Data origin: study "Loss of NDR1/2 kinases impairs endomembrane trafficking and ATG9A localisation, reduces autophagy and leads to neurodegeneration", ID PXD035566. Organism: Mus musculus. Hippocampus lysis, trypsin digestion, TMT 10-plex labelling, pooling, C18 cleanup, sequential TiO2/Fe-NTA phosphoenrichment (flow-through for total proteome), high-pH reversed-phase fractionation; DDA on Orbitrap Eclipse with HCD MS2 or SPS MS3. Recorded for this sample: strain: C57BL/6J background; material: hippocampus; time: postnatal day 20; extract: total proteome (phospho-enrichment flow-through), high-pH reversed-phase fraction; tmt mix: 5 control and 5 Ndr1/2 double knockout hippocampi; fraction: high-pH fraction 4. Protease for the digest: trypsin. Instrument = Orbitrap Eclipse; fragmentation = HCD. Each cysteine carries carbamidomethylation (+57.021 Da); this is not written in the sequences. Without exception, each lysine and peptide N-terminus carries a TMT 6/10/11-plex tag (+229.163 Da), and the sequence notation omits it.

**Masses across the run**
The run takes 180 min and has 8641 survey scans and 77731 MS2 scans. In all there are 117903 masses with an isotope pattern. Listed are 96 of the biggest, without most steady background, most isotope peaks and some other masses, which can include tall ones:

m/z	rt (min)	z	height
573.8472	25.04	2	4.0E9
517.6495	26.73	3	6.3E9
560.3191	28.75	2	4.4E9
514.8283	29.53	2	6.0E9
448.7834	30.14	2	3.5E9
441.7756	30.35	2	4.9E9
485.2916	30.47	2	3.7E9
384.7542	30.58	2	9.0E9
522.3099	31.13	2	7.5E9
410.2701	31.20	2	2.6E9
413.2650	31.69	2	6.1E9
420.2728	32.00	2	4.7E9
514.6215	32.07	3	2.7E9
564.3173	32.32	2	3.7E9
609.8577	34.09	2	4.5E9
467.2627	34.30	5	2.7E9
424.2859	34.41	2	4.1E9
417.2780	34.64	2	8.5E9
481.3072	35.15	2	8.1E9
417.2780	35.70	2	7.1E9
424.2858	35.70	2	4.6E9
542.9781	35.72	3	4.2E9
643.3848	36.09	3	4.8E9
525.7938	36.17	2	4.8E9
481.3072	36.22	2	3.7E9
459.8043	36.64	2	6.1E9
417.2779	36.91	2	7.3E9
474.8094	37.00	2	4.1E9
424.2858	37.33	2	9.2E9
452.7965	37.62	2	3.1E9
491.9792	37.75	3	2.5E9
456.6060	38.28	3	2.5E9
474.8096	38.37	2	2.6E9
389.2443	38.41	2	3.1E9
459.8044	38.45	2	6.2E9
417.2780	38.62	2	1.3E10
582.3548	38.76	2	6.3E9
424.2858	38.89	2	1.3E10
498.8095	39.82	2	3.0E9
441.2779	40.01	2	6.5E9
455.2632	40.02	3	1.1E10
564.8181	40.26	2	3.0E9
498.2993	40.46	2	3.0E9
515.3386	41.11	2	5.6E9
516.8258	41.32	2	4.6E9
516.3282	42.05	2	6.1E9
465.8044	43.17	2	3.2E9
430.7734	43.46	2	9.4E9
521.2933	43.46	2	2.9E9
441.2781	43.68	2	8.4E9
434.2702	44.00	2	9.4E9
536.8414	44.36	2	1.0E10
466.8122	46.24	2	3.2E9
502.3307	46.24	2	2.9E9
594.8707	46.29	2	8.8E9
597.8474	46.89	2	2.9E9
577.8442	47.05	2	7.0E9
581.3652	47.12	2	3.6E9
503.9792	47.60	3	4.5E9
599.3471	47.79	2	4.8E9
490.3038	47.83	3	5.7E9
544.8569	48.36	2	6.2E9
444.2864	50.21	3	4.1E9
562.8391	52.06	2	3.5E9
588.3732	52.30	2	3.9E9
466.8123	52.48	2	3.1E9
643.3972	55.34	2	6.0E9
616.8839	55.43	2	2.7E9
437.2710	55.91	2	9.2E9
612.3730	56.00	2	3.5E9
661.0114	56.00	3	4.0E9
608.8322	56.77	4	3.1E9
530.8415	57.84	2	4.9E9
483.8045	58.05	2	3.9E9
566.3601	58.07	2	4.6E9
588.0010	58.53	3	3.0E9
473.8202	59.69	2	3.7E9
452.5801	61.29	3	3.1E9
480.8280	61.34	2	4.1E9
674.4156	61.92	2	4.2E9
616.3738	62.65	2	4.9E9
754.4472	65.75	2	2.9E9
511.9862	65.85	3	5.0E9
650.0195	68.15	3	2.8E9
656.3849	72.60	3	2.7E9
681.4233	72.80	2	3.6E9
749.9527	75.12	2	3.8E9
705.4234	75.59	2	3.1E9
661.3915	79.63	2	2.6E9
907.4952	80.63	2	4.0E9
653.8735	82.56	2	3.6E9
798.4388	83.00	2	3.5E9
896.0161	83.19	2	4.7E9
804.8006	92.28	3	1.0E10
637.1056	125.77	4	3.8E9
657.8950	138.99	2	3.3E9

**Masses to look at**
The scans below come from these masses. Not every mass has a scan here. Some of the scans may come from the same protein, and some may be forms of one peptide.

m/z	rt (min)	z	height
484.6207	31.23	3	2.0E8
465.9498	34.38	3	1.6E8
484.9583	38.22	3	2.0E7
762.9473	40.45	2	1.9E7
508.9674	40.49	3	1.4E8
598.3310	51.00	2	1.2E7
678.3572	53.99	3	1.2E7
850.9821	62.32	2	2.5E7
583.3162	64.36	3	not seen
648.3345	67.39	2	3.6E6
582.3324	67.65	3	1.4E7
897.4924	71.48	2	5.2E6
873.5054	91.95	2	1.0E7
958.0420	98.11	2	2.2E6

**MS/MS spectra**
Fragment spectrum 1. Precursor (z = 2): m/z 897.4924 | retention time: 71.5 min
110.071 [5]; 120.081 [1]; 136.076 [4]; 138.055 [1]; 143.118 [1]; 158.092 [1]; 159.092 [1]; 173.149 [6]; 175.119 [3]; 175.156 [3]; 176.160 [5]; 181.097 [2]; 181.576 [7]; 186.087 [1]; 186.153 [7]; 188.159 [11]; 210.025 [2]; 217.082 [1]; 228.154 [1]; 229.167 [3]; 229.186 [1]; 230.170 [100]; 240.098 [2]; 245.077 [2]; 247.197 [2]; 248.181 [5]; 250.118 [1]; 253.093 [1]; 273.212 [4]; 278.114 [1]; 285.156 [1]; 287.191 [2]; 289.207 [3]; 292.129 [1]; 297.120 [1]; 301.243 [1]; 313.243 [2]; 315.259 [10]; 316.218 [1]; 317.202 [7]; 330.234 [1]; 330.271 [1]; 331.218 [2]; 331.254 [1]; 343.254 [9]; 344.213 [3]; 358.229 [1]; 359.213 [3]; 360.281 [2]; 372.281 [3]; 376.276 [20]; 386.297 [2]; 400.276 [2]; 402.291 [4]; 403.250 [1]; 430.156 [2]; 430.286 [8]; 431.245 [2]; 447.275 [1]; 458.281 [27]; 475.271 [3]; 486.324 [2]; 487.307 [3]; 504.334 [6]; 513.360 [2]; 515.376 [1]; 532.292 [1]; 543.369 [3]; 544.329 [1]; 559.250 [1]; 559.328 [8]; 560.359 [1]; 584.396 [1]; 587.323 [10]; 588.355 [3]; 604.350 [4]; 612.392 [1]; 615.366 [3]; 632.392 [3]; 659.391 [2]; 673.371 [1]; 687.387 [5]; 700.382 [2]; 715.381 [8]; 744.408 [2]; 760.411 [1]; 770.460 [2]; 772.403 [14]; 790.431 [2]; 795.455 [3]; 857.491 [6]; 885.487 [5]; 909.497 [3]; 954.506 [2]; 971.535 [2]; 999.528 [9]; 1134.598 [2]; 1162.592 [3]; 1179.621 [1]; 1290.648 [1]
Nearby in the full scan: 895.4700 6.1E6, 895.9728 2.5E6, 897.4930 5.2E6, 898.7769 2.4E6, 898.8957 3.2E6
Peptide call: LDEQGLNYQQK
P(correct): 99%
Runners-up: none
Matched peaks: 230.170 whole tag; 458.281 b2; 376.276 y1; 772.403 b5; 587.323 b3; 315.259 a1; 343.254 b1; 999.528 b7; 715.381 b4; 559.328 a3; 430.286 a2; 857.491 a6; 504.334 y2; 885.487 b6; 687.387 a4; 136.076 immonium Y; 615.366 y3-NH3; 487.307 y2-NH3; 795.455 y4; 1162.592 b8; 909.497 y5; 632.392 y3; 1134.598 a8; 430.156 internal DEQG; 971.535 a7; 486.324 y2-H2O; 744.408 a5; 285.156 internal GLN; 1290.648 b9

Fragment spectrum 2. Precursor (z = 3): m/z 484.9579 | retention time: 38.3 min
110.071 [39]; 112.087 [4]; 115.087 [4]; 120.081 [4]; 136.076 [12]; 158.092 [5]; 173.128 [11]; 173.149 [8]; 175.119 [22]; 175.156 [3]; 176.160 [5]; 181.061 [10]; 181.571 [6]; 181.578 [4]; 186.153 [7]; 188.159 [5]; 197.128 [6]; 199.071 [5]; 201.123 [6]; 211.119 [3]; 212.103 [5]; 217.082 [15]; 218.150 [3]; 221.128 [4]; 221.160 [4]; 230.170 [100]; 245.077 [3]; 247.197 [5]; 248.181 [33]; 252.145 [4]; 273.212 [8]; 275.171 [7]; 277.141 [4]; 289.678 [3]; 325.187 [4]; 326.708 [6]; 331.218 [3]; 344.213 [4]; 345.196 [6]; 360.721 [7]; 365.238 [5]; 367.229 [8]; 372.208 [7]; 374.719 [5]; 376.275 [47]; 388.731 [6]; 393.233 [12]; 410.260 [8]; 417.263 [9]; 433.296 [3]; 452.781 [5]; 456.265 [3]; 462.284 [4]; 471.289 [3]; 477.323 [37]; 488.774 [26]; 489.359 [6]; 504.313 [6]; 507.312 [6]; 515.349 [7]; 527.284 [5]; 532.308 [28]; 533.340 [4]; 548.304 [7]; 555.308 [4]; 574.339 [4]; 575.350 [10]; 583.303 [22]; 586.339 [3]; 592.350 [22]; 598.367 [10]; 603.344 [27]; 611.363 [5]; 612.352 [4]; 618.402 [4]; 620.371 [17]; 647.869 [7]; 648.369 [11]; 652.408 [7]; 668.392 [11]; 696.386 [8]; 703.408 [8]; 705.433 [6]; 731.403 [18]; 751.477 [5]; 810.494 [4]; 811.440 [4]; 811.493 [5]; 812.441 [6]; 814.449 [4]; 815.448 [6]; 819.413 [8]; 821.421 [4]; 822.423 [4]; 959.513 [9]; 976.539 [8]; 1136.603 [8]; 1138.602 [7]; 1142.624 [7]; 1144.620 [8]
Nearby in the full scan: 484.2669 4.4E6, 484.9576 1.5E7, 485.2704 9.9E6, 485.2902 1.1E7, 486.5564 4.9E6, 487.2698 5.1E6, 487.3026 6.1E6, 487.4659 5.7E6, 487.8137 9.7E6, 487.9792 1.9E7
Peptide call: YRAQLDTK
P(correct): 99%
Runners-up: none
Matched peaks: 230.170 whole tag; 376.275 y1; 477.323 y2; 532.308 b2-NH3; 603.344 b3-NH3; 488.774 b6++; 592.350 y3; 731.403 b4-NH3; 620.371 b3; 136.076 immonium Y; 393.233 b1; 959.513 b6-NH3; 976.539 b6; 275.171 b2++; 705.433 y4; 365.238 a1; 374.719 b4++; 112.087 immonium R-NH3; 344.213 y4-H2O++; 574.339 y3-H2O

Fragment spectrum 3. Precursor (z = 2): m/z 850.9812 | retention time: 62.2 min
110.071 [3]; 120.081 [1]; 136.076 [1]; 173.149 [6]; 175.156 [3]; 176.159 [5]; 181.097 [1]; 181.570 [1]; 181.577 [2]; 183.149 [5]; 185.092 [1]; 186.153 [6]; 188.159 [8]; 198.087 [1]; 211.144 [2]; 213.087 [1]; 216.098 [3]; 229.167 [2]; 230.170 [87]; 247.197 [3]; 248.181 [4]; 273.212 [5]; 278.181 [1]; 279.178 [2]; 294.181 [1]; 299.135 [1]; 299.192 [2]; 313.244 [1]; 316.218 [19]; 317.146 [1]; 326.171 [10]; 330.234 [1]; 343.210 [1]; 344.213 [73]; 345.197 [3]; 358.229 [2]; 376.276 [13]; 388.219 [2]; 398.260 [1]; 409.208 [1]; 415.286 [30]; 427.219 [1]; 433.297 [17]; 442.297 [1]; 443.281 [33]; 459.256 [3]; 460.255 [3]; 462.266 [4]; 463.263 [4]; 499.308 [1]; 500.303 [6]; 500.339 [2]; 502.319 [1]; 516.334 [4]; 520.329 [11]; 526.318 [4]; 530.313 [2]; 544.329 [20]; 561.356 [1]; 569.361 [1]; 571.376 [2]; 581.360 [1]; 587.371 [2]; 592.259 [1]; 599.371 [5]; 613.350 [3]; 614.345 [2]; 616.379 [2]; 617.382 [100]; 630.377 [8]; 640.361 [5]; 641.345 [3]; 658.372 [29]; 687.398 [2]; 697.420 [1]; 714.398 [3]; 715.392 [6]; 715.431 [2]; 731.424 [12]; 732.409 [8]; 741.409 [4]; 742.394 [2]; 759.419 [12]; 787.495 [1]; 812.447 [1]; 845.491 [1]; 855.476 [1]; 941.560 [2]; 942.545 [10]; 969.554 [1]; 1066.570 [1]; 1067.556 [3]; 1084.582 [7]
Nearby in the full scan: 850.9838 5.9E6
Peptide call: NVTNTPIDPSGK
P(correct): 99%
Runners-up: none
Matched peaks: 617.382 y4; 230.170 whole tag; 344.213 b1; 443.281 b2; 415.286 a2; 658.372 b4; 544.329 b3; 316.218 a1; 433.297 y2; 376.276 y1; 759.419 b5; 731.424 a5; 520.329 y3; 942.545 y7; 326.171 internal PID; 732.409 y5; 630.377 a4; 1084.582 b8; 599.371 y4-H2O; 640.361 b4-H2O; 183.149 internal PI-CO; 526.318 b3-H2O; 741.409 b5-H2O; 463.263 y7-NH3++; 516.334 a3; 714.398 y5-H2O; 216.098 internal TN; 1067.556 b8-NH3; 641.345 b4-NH3; 742.394 b5-NH3; 211.144 internal PI; 941.560 a7; 427.219 internal TPID; 502.319 y3-H2O; 1066.570 b8-H2O; 317.146 internal TNT; 969.554 b7; 845.491 y6; 185.092 internal PS; 198.087 internal TN-H2O; 299.135 internal TNT-H2O; 213.087 internal DP

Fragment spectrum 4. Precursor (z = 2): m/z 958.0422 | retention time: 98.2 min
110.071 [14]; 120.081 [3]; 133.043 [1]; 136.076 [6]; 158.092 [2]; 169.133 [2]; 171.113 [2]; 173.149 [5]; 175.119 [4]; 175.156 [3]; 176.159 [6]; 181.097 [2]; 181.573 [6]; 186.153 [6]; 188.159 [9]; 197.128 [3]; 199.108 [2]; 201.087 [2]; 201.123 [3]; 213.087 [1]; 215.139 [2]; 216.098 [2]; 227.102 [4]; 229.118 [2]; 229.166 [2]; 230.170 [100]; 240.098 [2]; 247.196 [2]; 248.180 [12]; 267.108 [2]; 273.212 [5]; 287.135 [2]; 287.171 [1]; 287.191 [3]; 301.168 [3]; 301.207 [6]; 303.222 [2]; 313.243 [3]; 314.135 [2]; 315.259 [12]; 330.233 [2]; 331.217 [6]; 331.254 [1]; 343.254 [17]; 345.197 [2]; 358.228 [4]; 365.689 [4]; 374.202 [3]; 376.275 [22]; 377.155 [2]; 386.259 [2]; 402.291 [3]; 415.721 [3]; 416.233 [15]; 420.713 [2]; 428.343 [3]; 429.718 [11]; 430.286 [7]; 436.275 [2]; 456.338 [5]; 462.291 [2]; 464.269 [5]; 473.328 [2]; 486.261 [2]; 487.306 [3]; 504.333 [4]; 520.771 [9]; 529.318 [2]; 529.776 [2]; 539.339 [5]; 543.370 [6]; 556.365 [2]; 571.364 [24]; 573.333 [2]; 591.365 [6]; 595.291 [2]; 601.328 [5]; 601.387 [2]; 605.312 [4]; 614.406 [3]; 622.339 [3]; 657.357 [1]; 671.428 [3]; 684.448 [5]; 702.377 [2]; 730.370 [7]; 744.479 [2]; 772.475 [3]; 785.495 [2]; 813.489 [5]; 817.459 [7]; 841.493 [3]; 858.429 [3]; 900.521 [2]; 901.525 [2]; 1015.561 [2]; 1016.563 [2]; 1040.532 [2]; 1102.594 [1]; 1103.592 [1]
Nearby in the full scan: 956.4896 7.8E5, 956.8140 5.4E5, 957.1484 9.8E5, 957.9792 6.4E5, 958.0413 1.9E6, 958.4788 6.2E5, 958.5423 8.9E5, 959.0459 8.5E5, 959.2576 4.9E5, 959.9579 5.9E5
Peptide call: LIDLESPTPESQK
P(correct): 99%
Runners-up: none
Matched peaks: 230.170 whole tag; 571.364 b3; 376.275 y1; 343.254 b1; 315.259 a1; 817.459 y5; 730.370 y11++; 543.370 a3; 591.365 y3; 456.338 b2; 813.489 b5; 684.448 b4; 504.333 y2; 428.343 a2; 487.306 y2-NH3; 785.495 a5; 1016.563 y7 M+1; 900.521 b6; 314.135 internal ESP; 1015.561 y7; 1103.592 y8 M+1; 1102.594 y8

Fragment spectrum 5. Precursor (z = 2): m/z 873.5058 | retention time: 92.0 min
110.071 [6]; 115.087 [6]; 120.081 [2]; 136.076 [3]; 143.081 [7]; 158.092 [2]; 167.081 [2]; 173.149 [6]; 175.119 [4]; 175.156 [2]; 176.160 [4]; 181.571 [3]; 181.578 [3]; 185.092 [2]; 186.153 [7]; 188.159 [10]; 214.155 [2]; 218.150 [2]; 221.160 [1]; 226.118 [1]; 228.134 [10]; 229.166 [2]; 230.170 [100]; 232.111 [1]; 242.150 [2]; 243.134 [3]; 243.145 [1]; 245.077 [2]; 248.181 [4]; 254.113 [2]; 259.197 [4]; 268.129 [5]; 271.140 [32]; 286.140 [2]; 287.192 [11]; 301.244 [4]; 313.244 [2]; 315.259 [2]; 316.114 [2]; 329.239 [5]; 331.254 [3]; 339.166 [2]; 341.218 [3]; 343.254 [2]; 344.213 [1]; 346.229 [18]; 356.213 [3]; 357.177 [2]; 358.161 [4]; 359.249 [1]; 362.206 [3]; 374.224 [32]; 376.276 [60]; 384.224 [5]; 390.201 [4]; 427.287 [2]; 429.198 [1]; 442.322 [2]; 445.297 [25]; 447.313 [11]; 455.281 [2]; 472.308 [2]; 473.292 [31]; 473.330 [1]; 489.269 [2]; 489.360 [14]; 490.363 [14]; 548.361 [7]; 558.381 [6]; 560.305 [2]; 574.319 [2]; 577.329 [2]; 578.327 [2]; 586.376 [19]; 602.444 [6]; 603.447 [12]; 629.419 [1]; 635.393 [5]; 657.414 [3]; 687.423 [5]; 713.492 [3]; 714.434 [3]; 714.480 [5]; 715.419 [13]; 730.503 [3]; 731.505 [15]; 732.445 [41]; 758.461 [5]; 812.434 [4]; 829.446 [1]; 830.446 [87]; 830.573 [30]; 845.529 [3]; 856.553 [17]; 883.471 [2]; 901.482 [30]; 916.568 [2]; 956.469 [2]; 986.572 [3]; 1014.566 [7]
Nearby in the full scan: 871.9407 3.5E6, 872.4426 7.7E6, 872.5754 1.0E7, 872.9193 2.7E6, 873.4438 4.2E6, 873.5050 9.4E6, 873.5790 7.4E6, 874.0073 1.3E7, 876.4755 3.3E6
Peptide call: GSVLEDAIPSTAK
P(correct): 99%
Runners-up: none
Matched peaks: 230.170 whole tag; 830.446 b6; 376.276 y1; 732.445 y5; 374.224 b2; 473.292 b3; 901.482 b7; 445.297 a3; 586.376 b4; 346.229 a2; 715.419 b5; 287.192 b1; 447.313 y2; 548.361 y3; 1014.566 b8; 558.381 a4; 635.393 y4; 687.423 a5; 268.129 internal PST-H2O; 259.197 a1; 358.161 internal LED; 812.434 b6-H2O; 986.572 a8; 714.434 y5-H2O; 356.213 b2-H2O; 845.529 y6; 243.134 internal LE; 916.568 y7; 286.140 internal PST; 185.092 internal PS; 167.081 internal PS-H2O; 455.281 b3-H2O; 883.471 b7-H2O; 316.114 internal EDA; 357.177 internal PSTA; 245.077 internal ED; 359.249 y1-NH3; 429.198 internal LEDA

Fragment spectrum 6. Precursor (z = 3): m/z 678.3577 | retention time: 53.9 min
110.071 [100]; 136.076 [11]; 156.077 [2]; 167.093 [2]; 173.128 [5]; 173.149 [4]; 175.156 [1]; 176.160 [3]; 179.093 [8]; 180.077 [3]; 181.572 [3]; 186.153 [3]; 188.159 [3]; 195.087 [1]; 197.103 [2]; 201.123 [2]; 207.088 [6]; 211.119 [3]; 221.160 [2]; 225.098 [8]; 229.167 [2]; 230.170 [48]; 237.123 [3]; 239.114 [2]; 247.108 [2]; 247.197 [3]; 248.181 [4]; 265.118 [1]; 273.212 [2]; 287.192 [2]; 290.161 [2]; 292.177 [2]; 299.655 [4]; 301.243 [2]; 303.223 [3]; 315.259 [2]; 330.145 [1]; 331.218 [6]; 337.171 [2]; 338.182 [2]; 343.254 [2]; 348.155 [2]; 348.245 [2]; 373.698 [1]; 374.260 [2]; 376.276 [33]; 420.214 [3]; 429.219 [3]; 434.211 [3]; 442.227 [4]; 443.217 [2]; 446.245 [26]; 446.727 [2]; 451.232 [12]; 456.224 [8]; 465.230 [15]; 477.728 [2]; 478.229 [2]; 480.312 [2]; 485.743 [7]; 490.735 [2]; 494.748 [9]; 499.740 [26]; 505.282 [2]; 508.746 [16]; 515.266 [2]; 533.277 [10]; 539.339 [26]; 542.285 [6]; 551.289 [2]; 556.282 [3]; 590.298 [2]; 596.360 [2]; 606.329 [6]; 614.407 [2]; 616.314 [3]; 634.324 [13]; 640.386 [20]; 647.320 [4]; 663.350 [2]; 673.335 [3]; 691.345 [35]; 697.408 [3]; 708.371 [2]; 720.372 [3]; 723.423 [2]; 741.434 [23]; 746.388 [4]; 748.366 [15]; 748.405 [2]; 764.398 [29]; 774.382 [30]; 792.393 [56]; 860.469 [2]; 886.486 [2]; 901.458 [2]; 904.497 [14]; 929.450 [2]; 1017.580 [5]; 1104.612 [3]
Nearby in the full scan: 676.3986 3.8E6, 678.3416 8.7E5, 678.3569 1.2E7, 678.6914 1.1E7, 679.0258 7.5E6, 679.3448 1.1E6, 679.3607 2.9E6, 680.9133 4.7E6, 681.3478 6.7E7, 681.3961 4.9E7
Peptide call: TDSTGTHSLYTTYK
P(correct): 99%
Runners-up: none
Matched peaks: 110.071 immonium H; 792.393 b6; 230.170 whole tag; 691.345 b5; 376.276 y1; 774.382 b6-H2O; 764.398 a6; 499.740 b8-H2O++; 446.245 b2; 539.339 y2; 741.434 y4; 640.386 y3; 508.746 b8++; 465.230 b7++; 904.497 y5; 634.324 b4; 136.076 immonium Y; 533.277 b3; 225.098 internal HS; 456.224 b7-H2O++; 606.329 a4; 331.218 b1; 207.088 internal HS-H2O; 1017.580 y6; 173.128 internal SL-CO; 1104.612 y7; 673.335 b5-H2O; 237.123 internal YT-CO; 616.314 b4-H2O; 211.119 internal TH-CO; 556.282 b9-H2O++; 303.223 a1; 239.114 internal TH; 663.350 y9-NH3++; 505.282 a3; 929.450 b7; 247.108 internal YT-H2O; 723.423 y4-H2O; 197.103 internal HS-CO; 515.266 b3-H2O; 201.123 internal SL; 338.182 internal HSL; 886.486 y5-H2O; 901.458 a7; 265.118 internal YT

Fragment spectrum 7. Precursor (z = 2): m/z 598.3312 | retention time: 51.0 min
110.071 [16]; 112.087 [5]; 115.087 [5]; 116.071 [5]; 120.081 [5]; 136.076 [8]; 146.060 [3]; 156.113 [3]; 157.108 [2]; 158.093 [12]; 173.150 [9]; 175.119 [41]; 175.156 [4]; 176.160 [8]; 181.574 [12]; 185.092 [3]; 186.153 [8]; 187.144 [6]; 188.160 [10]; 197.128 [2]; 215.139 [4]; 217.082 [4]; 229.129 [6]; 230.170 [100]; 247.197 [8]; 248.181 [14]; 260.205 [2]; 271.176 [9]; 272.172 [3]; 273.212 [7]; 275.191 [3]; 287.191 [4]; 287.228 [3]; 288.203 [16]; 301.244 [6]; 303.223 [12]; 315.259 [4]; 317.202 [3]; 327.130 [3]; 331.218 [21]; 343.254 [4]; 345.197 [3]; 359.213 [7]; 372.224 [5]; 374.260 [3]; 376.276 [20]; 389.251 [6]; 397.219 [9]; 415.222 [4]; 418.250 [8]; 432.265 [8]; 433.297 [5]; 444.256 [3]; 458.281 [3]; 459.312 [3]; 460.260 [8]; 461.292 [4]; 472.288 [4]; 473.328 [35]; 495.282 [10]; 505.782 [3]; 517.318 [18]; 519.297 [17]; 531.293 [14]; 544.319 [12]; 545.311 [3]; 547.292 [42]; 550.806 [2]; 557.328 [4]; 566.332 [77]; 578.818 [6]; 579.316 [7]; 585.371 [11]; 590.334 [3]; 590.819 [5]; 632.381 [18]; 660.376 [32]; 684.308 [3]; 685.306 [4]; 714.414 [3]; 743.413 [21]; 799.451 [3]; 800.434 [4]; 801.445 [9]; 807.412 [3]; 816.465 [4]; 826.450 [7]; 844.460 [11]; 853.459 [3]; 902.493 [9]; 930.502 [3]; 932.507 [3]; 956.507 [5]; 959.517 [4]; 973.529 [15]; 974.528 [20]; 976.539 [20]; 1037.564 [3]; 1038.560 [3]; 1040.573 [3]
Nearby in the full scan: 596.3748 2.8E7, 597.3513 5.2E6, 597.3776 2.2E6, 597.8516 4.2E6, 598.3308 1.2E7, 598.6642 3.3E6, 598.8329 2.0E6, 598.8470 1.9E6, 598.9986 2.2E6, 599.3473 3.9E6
Peptide call: TSELM(ox)TLR
P(correct): 99%
Runners-up: none
Matched peaks: 230.170 whole tag; 566.332 prec-CH4SO++; 547.292 b3; 175.119 y1; 660.376 b4; 743.413 b5-CH4SO; 331.218 b1; 632.381 a4; 519.297 a3; 288.203 y2; 303.223 a1; 158.093 y1-NH3; 585.371 y5-CH4SO; 844.460 b6-CH4SO; 801.445 y7-CH4SO; 271.176 y2-NH3; 418.250 b2; 389.251 y3; 112.087 immonium R-NH3; 372.224 y3-NH3; 472.288 y4-CH4SO; 807.412 b5; 714.414 y6-CH4SO; 157.108 y1-H2O

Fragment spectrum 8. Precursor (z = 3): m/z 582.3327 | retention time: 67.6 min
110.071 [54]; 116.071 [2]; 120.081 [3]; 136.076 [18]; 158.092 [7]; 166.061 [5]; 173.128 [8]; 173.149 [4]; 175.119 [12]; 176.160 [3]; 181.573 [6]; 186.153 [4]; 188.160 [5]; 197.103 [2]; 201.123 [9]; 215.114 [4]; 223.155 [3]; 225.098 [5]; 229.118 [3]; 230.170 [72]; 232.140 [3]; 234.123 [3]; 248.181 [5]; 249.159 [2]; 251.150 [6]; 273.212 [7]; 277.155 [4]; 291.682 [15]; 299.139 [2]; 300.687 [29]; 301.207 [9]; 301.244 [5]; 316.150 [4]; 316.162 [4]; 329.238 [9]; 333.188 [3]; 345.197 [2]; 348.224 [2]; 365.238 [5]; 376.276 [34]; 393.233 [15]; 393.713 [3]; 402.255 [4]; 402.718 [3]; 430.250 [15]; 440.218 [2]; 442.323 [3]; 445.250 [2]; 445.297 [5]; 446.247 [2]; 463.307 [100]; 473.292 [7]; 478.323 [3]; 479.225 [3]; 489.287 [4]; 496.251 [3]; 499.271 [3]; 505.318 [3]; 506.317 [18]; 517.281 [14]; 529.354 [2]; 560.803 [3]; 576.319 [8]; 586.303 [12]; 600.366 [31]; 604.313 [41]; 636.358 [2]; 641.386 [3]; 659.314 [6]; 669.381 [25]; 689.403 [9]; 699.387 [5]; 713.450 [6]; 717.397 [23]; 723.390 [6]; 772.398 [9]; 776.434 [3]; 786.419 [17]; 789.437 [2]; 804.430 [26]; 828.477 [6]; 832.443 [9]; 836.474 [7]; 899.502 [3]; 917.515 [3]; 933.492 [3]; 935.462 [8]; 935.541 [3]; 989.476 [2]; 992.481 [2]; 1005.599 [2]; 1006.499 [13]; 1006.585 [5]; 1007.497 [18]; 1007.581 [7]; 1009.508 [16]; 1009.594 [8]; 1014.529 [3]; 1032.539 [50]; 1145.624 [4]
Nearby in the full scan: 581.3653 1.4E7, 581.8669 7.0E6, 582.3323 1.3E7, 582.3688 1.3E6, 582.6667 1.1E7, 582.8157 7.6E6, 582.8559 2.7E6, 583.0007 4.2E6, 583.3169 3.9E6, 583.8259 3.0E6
Peptide call: AESSLSLDIHSK
P(correct): 99%
Runners-up: none
Matched peaks: 463.307 y2; 230.170 whole tag; 110.071 immonium H; 1032.539 b8; 604.313 b4; 376.276 y1; 600.366 y3; 300.687 y3++; 804.430 b6; 717.397 b5; 786.419 b6-H2O; 291.682 y3-H2O++; 430.250 b2; 517.281 b3; 586.303 b4-H2O; 689.403 a5; 301.207 b1; 201.123 internal SL; 576.319 a4; 173.128 internal SL-CO; 273.212 a1; 251.150 internal IH; 828.477 y5; 713.450 y4; 225.098 internal HS; 699.387 b5-H2O; 445.297 y2-H2O; 316.150 internal SLD; 489.287 a3; 402.255 a2; 1145.624 b9; 776.434 a6; 917.515 b7; 223.155 y2-H2O++; 1014.529 b8-H2O; 229.118 internal LD; 499.271 b3-H2O; 899.502 b7-H2O; 348.224 y4-H2O++; 197.103 internal HS-CO

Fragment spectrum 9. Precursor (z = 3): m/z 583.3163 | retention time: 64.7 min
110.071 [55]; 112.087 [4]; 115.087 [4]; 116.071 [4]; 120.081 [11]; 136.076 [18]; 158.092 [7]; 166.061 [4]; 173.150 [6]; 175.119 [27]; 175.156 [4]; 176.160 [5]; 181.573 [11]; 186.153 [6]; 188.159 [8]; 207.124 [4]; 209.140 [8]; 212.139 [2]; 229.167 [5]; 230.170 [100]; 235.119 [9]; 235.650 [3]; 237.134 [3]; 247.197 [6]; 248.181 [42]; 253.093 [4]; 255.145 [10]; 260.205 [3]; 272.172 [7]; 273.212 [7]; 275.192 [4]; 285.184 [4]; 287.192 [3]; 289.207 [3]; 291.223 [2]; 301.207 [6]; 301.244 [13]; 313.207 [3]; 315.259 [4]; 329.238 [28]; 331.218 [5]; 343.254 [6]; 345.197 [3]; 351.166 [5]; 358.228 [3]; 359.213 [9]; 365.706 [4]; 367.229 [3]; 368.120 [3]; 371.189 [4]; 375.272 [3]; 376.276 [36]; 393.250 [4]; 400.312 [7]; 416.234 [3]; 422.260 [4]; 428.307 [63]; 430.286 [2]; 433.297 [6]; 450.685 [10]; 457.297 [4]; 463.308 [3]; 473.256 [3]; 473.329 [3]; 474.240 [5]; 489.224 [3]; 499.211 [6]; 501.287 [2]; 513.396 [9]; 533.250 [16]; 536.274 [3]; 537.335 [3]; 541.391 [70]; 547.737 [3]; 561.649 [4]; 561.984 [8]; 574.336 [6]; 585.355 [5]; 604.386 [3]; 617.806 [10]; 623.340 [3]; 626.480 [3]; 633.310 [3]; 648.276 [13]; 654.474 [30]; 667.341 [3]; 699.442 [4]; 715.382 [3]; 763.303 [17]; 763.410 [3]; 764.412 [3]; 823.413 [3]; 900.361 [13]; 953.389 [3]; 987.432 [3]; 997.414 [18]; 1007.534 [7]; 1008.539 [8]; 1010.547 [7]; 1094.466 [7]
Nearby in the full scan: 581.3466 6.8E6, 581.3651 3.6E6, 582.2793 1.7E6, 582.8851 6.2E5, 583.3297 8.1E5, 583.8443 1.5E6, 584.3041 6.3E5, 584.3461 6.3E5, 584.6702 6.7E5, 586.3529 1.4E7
Peptide call: VVIIPPHDDCTPR
P(correct): 99%
Runners-up: none
Matched peaks: 230.170 whole tag; 541.391 b3; 428.307 b2; 110.071 immonium H; 654.474 b4; 329.238 b1; 175.119 y1; 997.414 y8; 763.303 y6; 533.250 y4; 301.244 a1; 648.276 y5; 900.361 y7; 450.685 y7++; 255.145 y2-NH3; 513.396 a3; 235.119 internal PH; 272.172 y2; 1094.466 y9; 158.092 y1-NH3; 400.312 a2; 499.211 y8++; 253.093 internal HD; 112.087 immonium R-NH3; 207.124 internal PH-CO; 547.737 y9++; 626.480 a4; 368.120 internal HDD

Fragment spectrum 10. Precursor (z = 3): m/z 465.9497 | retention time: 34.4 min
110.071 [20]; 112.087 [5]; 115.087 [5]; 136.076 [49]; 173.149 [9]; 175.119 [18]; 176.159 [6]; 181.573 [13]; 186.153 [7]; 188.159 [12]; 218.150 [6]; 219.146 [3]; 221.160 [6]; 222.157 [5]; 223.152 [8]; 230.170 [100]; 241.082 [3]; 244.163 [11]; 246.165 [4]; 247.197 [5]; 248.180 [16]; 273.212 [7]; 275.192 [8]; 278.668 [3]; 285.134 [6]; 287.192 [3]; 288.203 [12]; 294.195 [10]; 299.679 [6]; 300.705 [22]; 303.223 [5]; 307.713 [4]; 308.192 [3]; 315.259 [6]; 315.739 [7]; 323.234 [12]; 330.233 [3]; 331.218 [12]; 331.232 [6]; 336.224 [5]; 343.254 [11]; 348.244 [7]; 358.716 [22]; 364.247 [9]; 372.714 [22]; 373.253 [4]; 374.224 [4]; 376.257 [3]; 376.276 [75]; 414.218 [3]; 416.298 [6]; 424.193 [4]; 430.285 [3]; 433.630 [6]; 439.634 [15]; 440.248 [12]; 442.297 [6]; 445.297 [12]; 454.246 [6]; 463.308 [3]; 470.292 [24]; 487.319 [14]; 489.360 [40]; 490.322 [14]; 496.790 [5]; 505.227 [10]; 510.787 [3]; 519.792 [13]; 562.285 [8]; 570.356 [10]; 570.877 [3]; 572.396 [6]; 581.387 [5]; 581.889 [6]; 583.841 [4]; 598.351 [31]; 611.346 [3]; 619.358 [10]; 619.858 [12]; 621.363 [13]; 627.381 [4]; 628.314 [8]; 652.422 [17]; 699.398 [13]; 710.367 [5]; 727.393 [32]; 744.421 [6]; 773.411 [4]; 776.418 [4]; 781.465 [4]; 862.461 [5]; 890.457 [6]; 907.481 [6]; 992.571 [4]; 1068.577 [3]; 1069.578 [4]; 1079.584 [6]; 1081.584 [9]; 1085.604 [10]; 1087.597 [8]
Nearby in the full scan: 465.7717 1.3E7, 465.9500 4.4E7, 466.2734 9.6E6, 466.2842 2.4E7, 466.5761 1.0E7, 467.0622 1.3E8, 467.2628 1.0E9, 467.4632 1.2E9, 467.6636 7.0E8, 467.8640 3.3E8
Peptide call: TRQEYLK
P(correct): 99%
Runners-up: none
Matched peaks: 230.170 whole tag; 376.276 y1; 136.076 immonium Y; 489.360 y2; 727.393 b4-NH3; 598.351 b3-NH3; 470.292 b2-NH3; 372.714 b4++; 652.422 y3; 487.319 b2; 331.218 b1; 244.163 b2++; 454.246 b5++; 890.457 b5-NH3; 744.421 b4; 907.481 b5; 299.679 b3-NH3++; 112.087 immonium R-NH3; 303.223 a1; 781.465 y4; 308.192 b3++; 510.787 b6++

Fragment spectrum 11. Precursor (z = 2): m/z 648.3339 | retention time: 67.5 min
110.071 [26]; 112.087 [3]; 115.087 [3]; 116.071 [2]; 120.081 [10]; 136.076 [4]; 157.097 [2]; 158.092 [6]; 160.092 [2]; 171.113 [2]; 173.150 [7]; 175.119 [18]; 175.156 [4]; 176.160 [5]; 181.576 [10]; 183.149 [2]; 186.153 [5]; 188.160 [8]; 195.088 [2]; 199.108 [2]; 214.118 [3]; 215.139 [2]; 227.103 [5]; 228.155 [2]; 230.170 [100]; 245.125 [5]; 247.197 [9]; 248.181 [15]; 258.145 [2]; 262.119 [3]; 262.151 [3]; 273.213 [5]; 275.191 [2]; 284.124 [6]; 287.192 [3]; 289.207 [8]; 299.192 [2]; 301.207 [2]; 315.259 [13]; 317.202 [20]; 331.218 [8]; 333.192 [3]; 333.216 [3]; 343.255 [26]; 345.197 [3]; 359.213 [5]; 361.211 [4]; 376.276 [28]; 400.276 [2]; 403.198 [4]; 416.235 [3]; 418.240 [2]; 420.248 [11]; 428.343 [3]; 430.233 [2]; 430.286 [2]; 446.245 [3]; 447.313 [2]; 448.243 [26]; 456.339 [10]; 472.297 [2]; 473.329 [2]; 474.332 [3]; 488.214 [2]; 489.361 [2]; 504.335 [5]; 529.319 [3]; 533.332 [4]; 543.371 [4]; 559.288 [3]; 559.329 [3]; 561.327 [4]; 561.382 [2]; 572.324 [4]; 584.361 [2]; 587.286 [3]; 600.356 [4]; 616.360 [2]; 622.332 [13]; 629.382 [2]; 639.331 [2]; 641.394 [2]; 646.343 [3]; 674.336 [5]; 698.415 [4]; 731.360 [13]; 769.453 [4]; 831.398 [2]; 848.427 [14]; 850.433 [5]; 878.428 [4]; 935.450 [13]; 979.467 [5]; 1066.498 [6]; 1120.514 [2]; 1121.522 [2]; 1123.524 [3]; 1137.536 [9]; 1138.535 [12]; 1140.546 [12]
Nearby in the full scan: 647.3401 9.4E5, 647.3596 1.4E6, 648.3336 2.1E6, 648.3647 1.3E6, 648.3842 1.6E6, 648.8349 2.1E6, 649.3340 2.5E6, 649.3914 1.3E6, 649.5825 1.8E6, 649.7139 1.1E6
Peptide call: SMPEGFGVSR
P(correct): 99%
Runners-up: none
Matched peaks: 230.170 whole tag; 448.243 b2; 317.202 b1; 175.119 y1; 848.427 y8; 935.450 b7; 731.360 b5; 622.332 y6; 420.248 a2; 120.081 immonium F; 289.207 a1; 158.092 y1-NH3; 284.124 internal PEG; 245.125 y2-NH3; 674.336 b4; 979.467 y9; 850.433 a6; 878.428 b6; 646.343 a4; 262.151 y2; 262.119 internal GFG; 587.286 internal PEGFGV; 112.087 immonium R-NH3; 430.233 b2-H2O; 831.398 y8-NH3; 639.331 prec-H2O++; 488.214 internal PEGFG; 418.240 y4

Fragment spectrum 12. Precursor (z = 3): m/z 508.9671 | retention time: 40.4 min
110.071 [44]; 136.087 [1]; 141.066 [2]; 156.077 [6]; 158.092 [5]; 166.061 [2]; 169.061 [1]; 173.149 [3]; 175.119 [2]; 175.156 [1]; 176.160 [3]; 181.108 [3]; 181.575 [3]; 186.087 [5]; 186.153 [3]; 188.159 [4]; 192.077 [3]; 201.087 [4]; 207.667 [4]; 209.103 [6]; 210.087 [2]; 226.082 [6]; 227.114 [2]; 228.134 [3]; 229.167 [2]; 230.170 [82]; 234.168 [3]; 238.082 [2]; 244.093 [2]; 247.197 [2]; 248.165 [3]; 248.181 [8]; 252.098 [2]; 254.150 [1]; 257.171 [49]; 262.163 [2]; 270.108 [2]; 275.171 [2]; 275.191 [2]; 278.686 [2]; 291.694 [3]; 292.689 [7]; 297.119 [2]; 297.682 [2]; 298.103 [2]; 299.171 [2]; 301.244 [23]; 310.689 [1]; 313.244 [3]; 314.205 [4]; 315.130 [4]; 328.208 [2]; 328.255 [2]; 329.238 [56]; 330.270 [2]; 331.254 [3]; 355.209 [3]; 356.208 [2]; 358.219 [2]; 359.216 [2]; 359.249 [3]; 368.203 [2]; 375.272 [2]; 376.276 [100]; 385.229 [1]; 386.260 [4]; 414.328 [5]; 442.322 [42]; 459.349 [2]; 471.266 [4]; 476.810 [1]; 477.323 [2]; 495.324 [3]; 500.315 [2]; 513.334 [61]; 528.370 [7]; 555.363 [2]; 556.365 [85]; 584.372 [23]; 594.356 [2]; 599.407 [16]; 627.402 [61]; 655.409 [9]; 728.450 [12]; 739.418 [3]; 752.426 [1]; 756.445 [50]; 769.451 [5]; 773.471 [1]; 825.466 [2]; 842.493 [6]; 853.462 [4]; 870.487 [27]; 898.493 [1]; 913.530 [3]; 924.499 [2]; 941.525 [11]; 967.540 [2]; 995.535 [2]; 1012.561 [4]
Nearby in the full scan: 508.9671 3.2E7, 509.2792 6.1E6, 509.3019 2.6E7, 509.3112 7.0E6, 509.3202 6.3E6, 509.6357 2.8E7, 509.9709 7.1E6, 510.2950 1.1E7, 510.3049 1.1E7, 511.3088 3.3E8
Peptide call: VINAENAAHK
P(correct): 99%
Runners-up: none
Matched peaks: 376.276 y1; 556.365 b3; 230.170 whole tag; 513.334 y2; 627.402 b4; 329.238 b1; 756.445 b5; 257.171 y2++; 110.071 immonium H; 442.322 b2; 870.487 b6; 584.372 y3; 301.244 a1; 599.407 a4; 728.450 a5; 941.525 b7; 655.409 y4; 292.689 y3++; 528.370 a3; 226.082 internal EN-H2O; 209.103 internal AH; 842.493 a6; 158.092 internal NA-CO; 186.087 internal NA; 769.451 y5; 414.328 a2; 853.462 b6-NH3; 201.087 internal AE; 1012.561 b8; 315.130 internal NAE; 913.530 a7; 228.134 internal IN; 739.418 b5-NH3; 181.108 internal AH-CO; 495.324 y2-H2O; 359.249 y1-NH3; 297.119 internal NAE-H2O; 244.093 internal EN; 328.208 y4++; 995.535 b8-NH3; 924.499 b7-NH3; 299.171 internal INA; 752.426 y5-NH3; 385.229 y5++; 898.493 y6

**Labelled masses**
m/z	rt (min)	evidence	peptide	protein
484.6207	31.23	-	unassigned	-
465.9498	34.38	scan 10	TRQEYLK	Sipa1l1 (or a close relative)
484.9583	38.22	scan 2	YRAQLDTK	Sipa1l1 (or a close relative)
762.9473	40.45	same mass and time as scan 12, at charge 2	VINAENAAHK	Sipa1l1 (or a close relative)
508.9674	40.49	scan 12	VINAENAAHK	Sipa1l1 (or a close relative)
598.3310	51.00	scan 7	TSELM(ox)TLR	Sipa1l1
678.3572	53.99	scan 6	TDSTGTHSLYTTYK	Sipa1l1 (or a close relative)
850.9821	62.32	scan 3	NVTNTPIDPSGK	Sipa1l1
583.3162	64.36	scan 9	VVIIPPHDDCTPR	Sipa1l1
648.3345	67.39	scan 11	SMPEGFGVSR	Sipa1l1
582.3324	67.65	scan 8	AESSLSLDIHSK	Sipa1l1
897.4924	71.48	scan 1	LDEQGLNYQQK	Sipa1l1
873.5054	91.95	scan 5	GSVLEDAIPSTAK	Sipa1l1
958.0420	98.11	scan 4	LIDLESPTPESQK	Sipa1l1

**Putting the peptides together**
- Scans 1, 2, 3, 4, 5, 6, 7, 8, 9, 10, 11 and 12: 12 peptides of Signal-induced proliferation-associated 1-like protein 1 (Sipa1l1, Q8C0T5). These scans cover residues 541-561, 602-612, 657-678, 788-797, 808-814, 820-831, 1022-1034, 1170-1179, 1367-1378 and 1523-1535 of its 1782 residues. 4 of the peptides could also come from a close relative.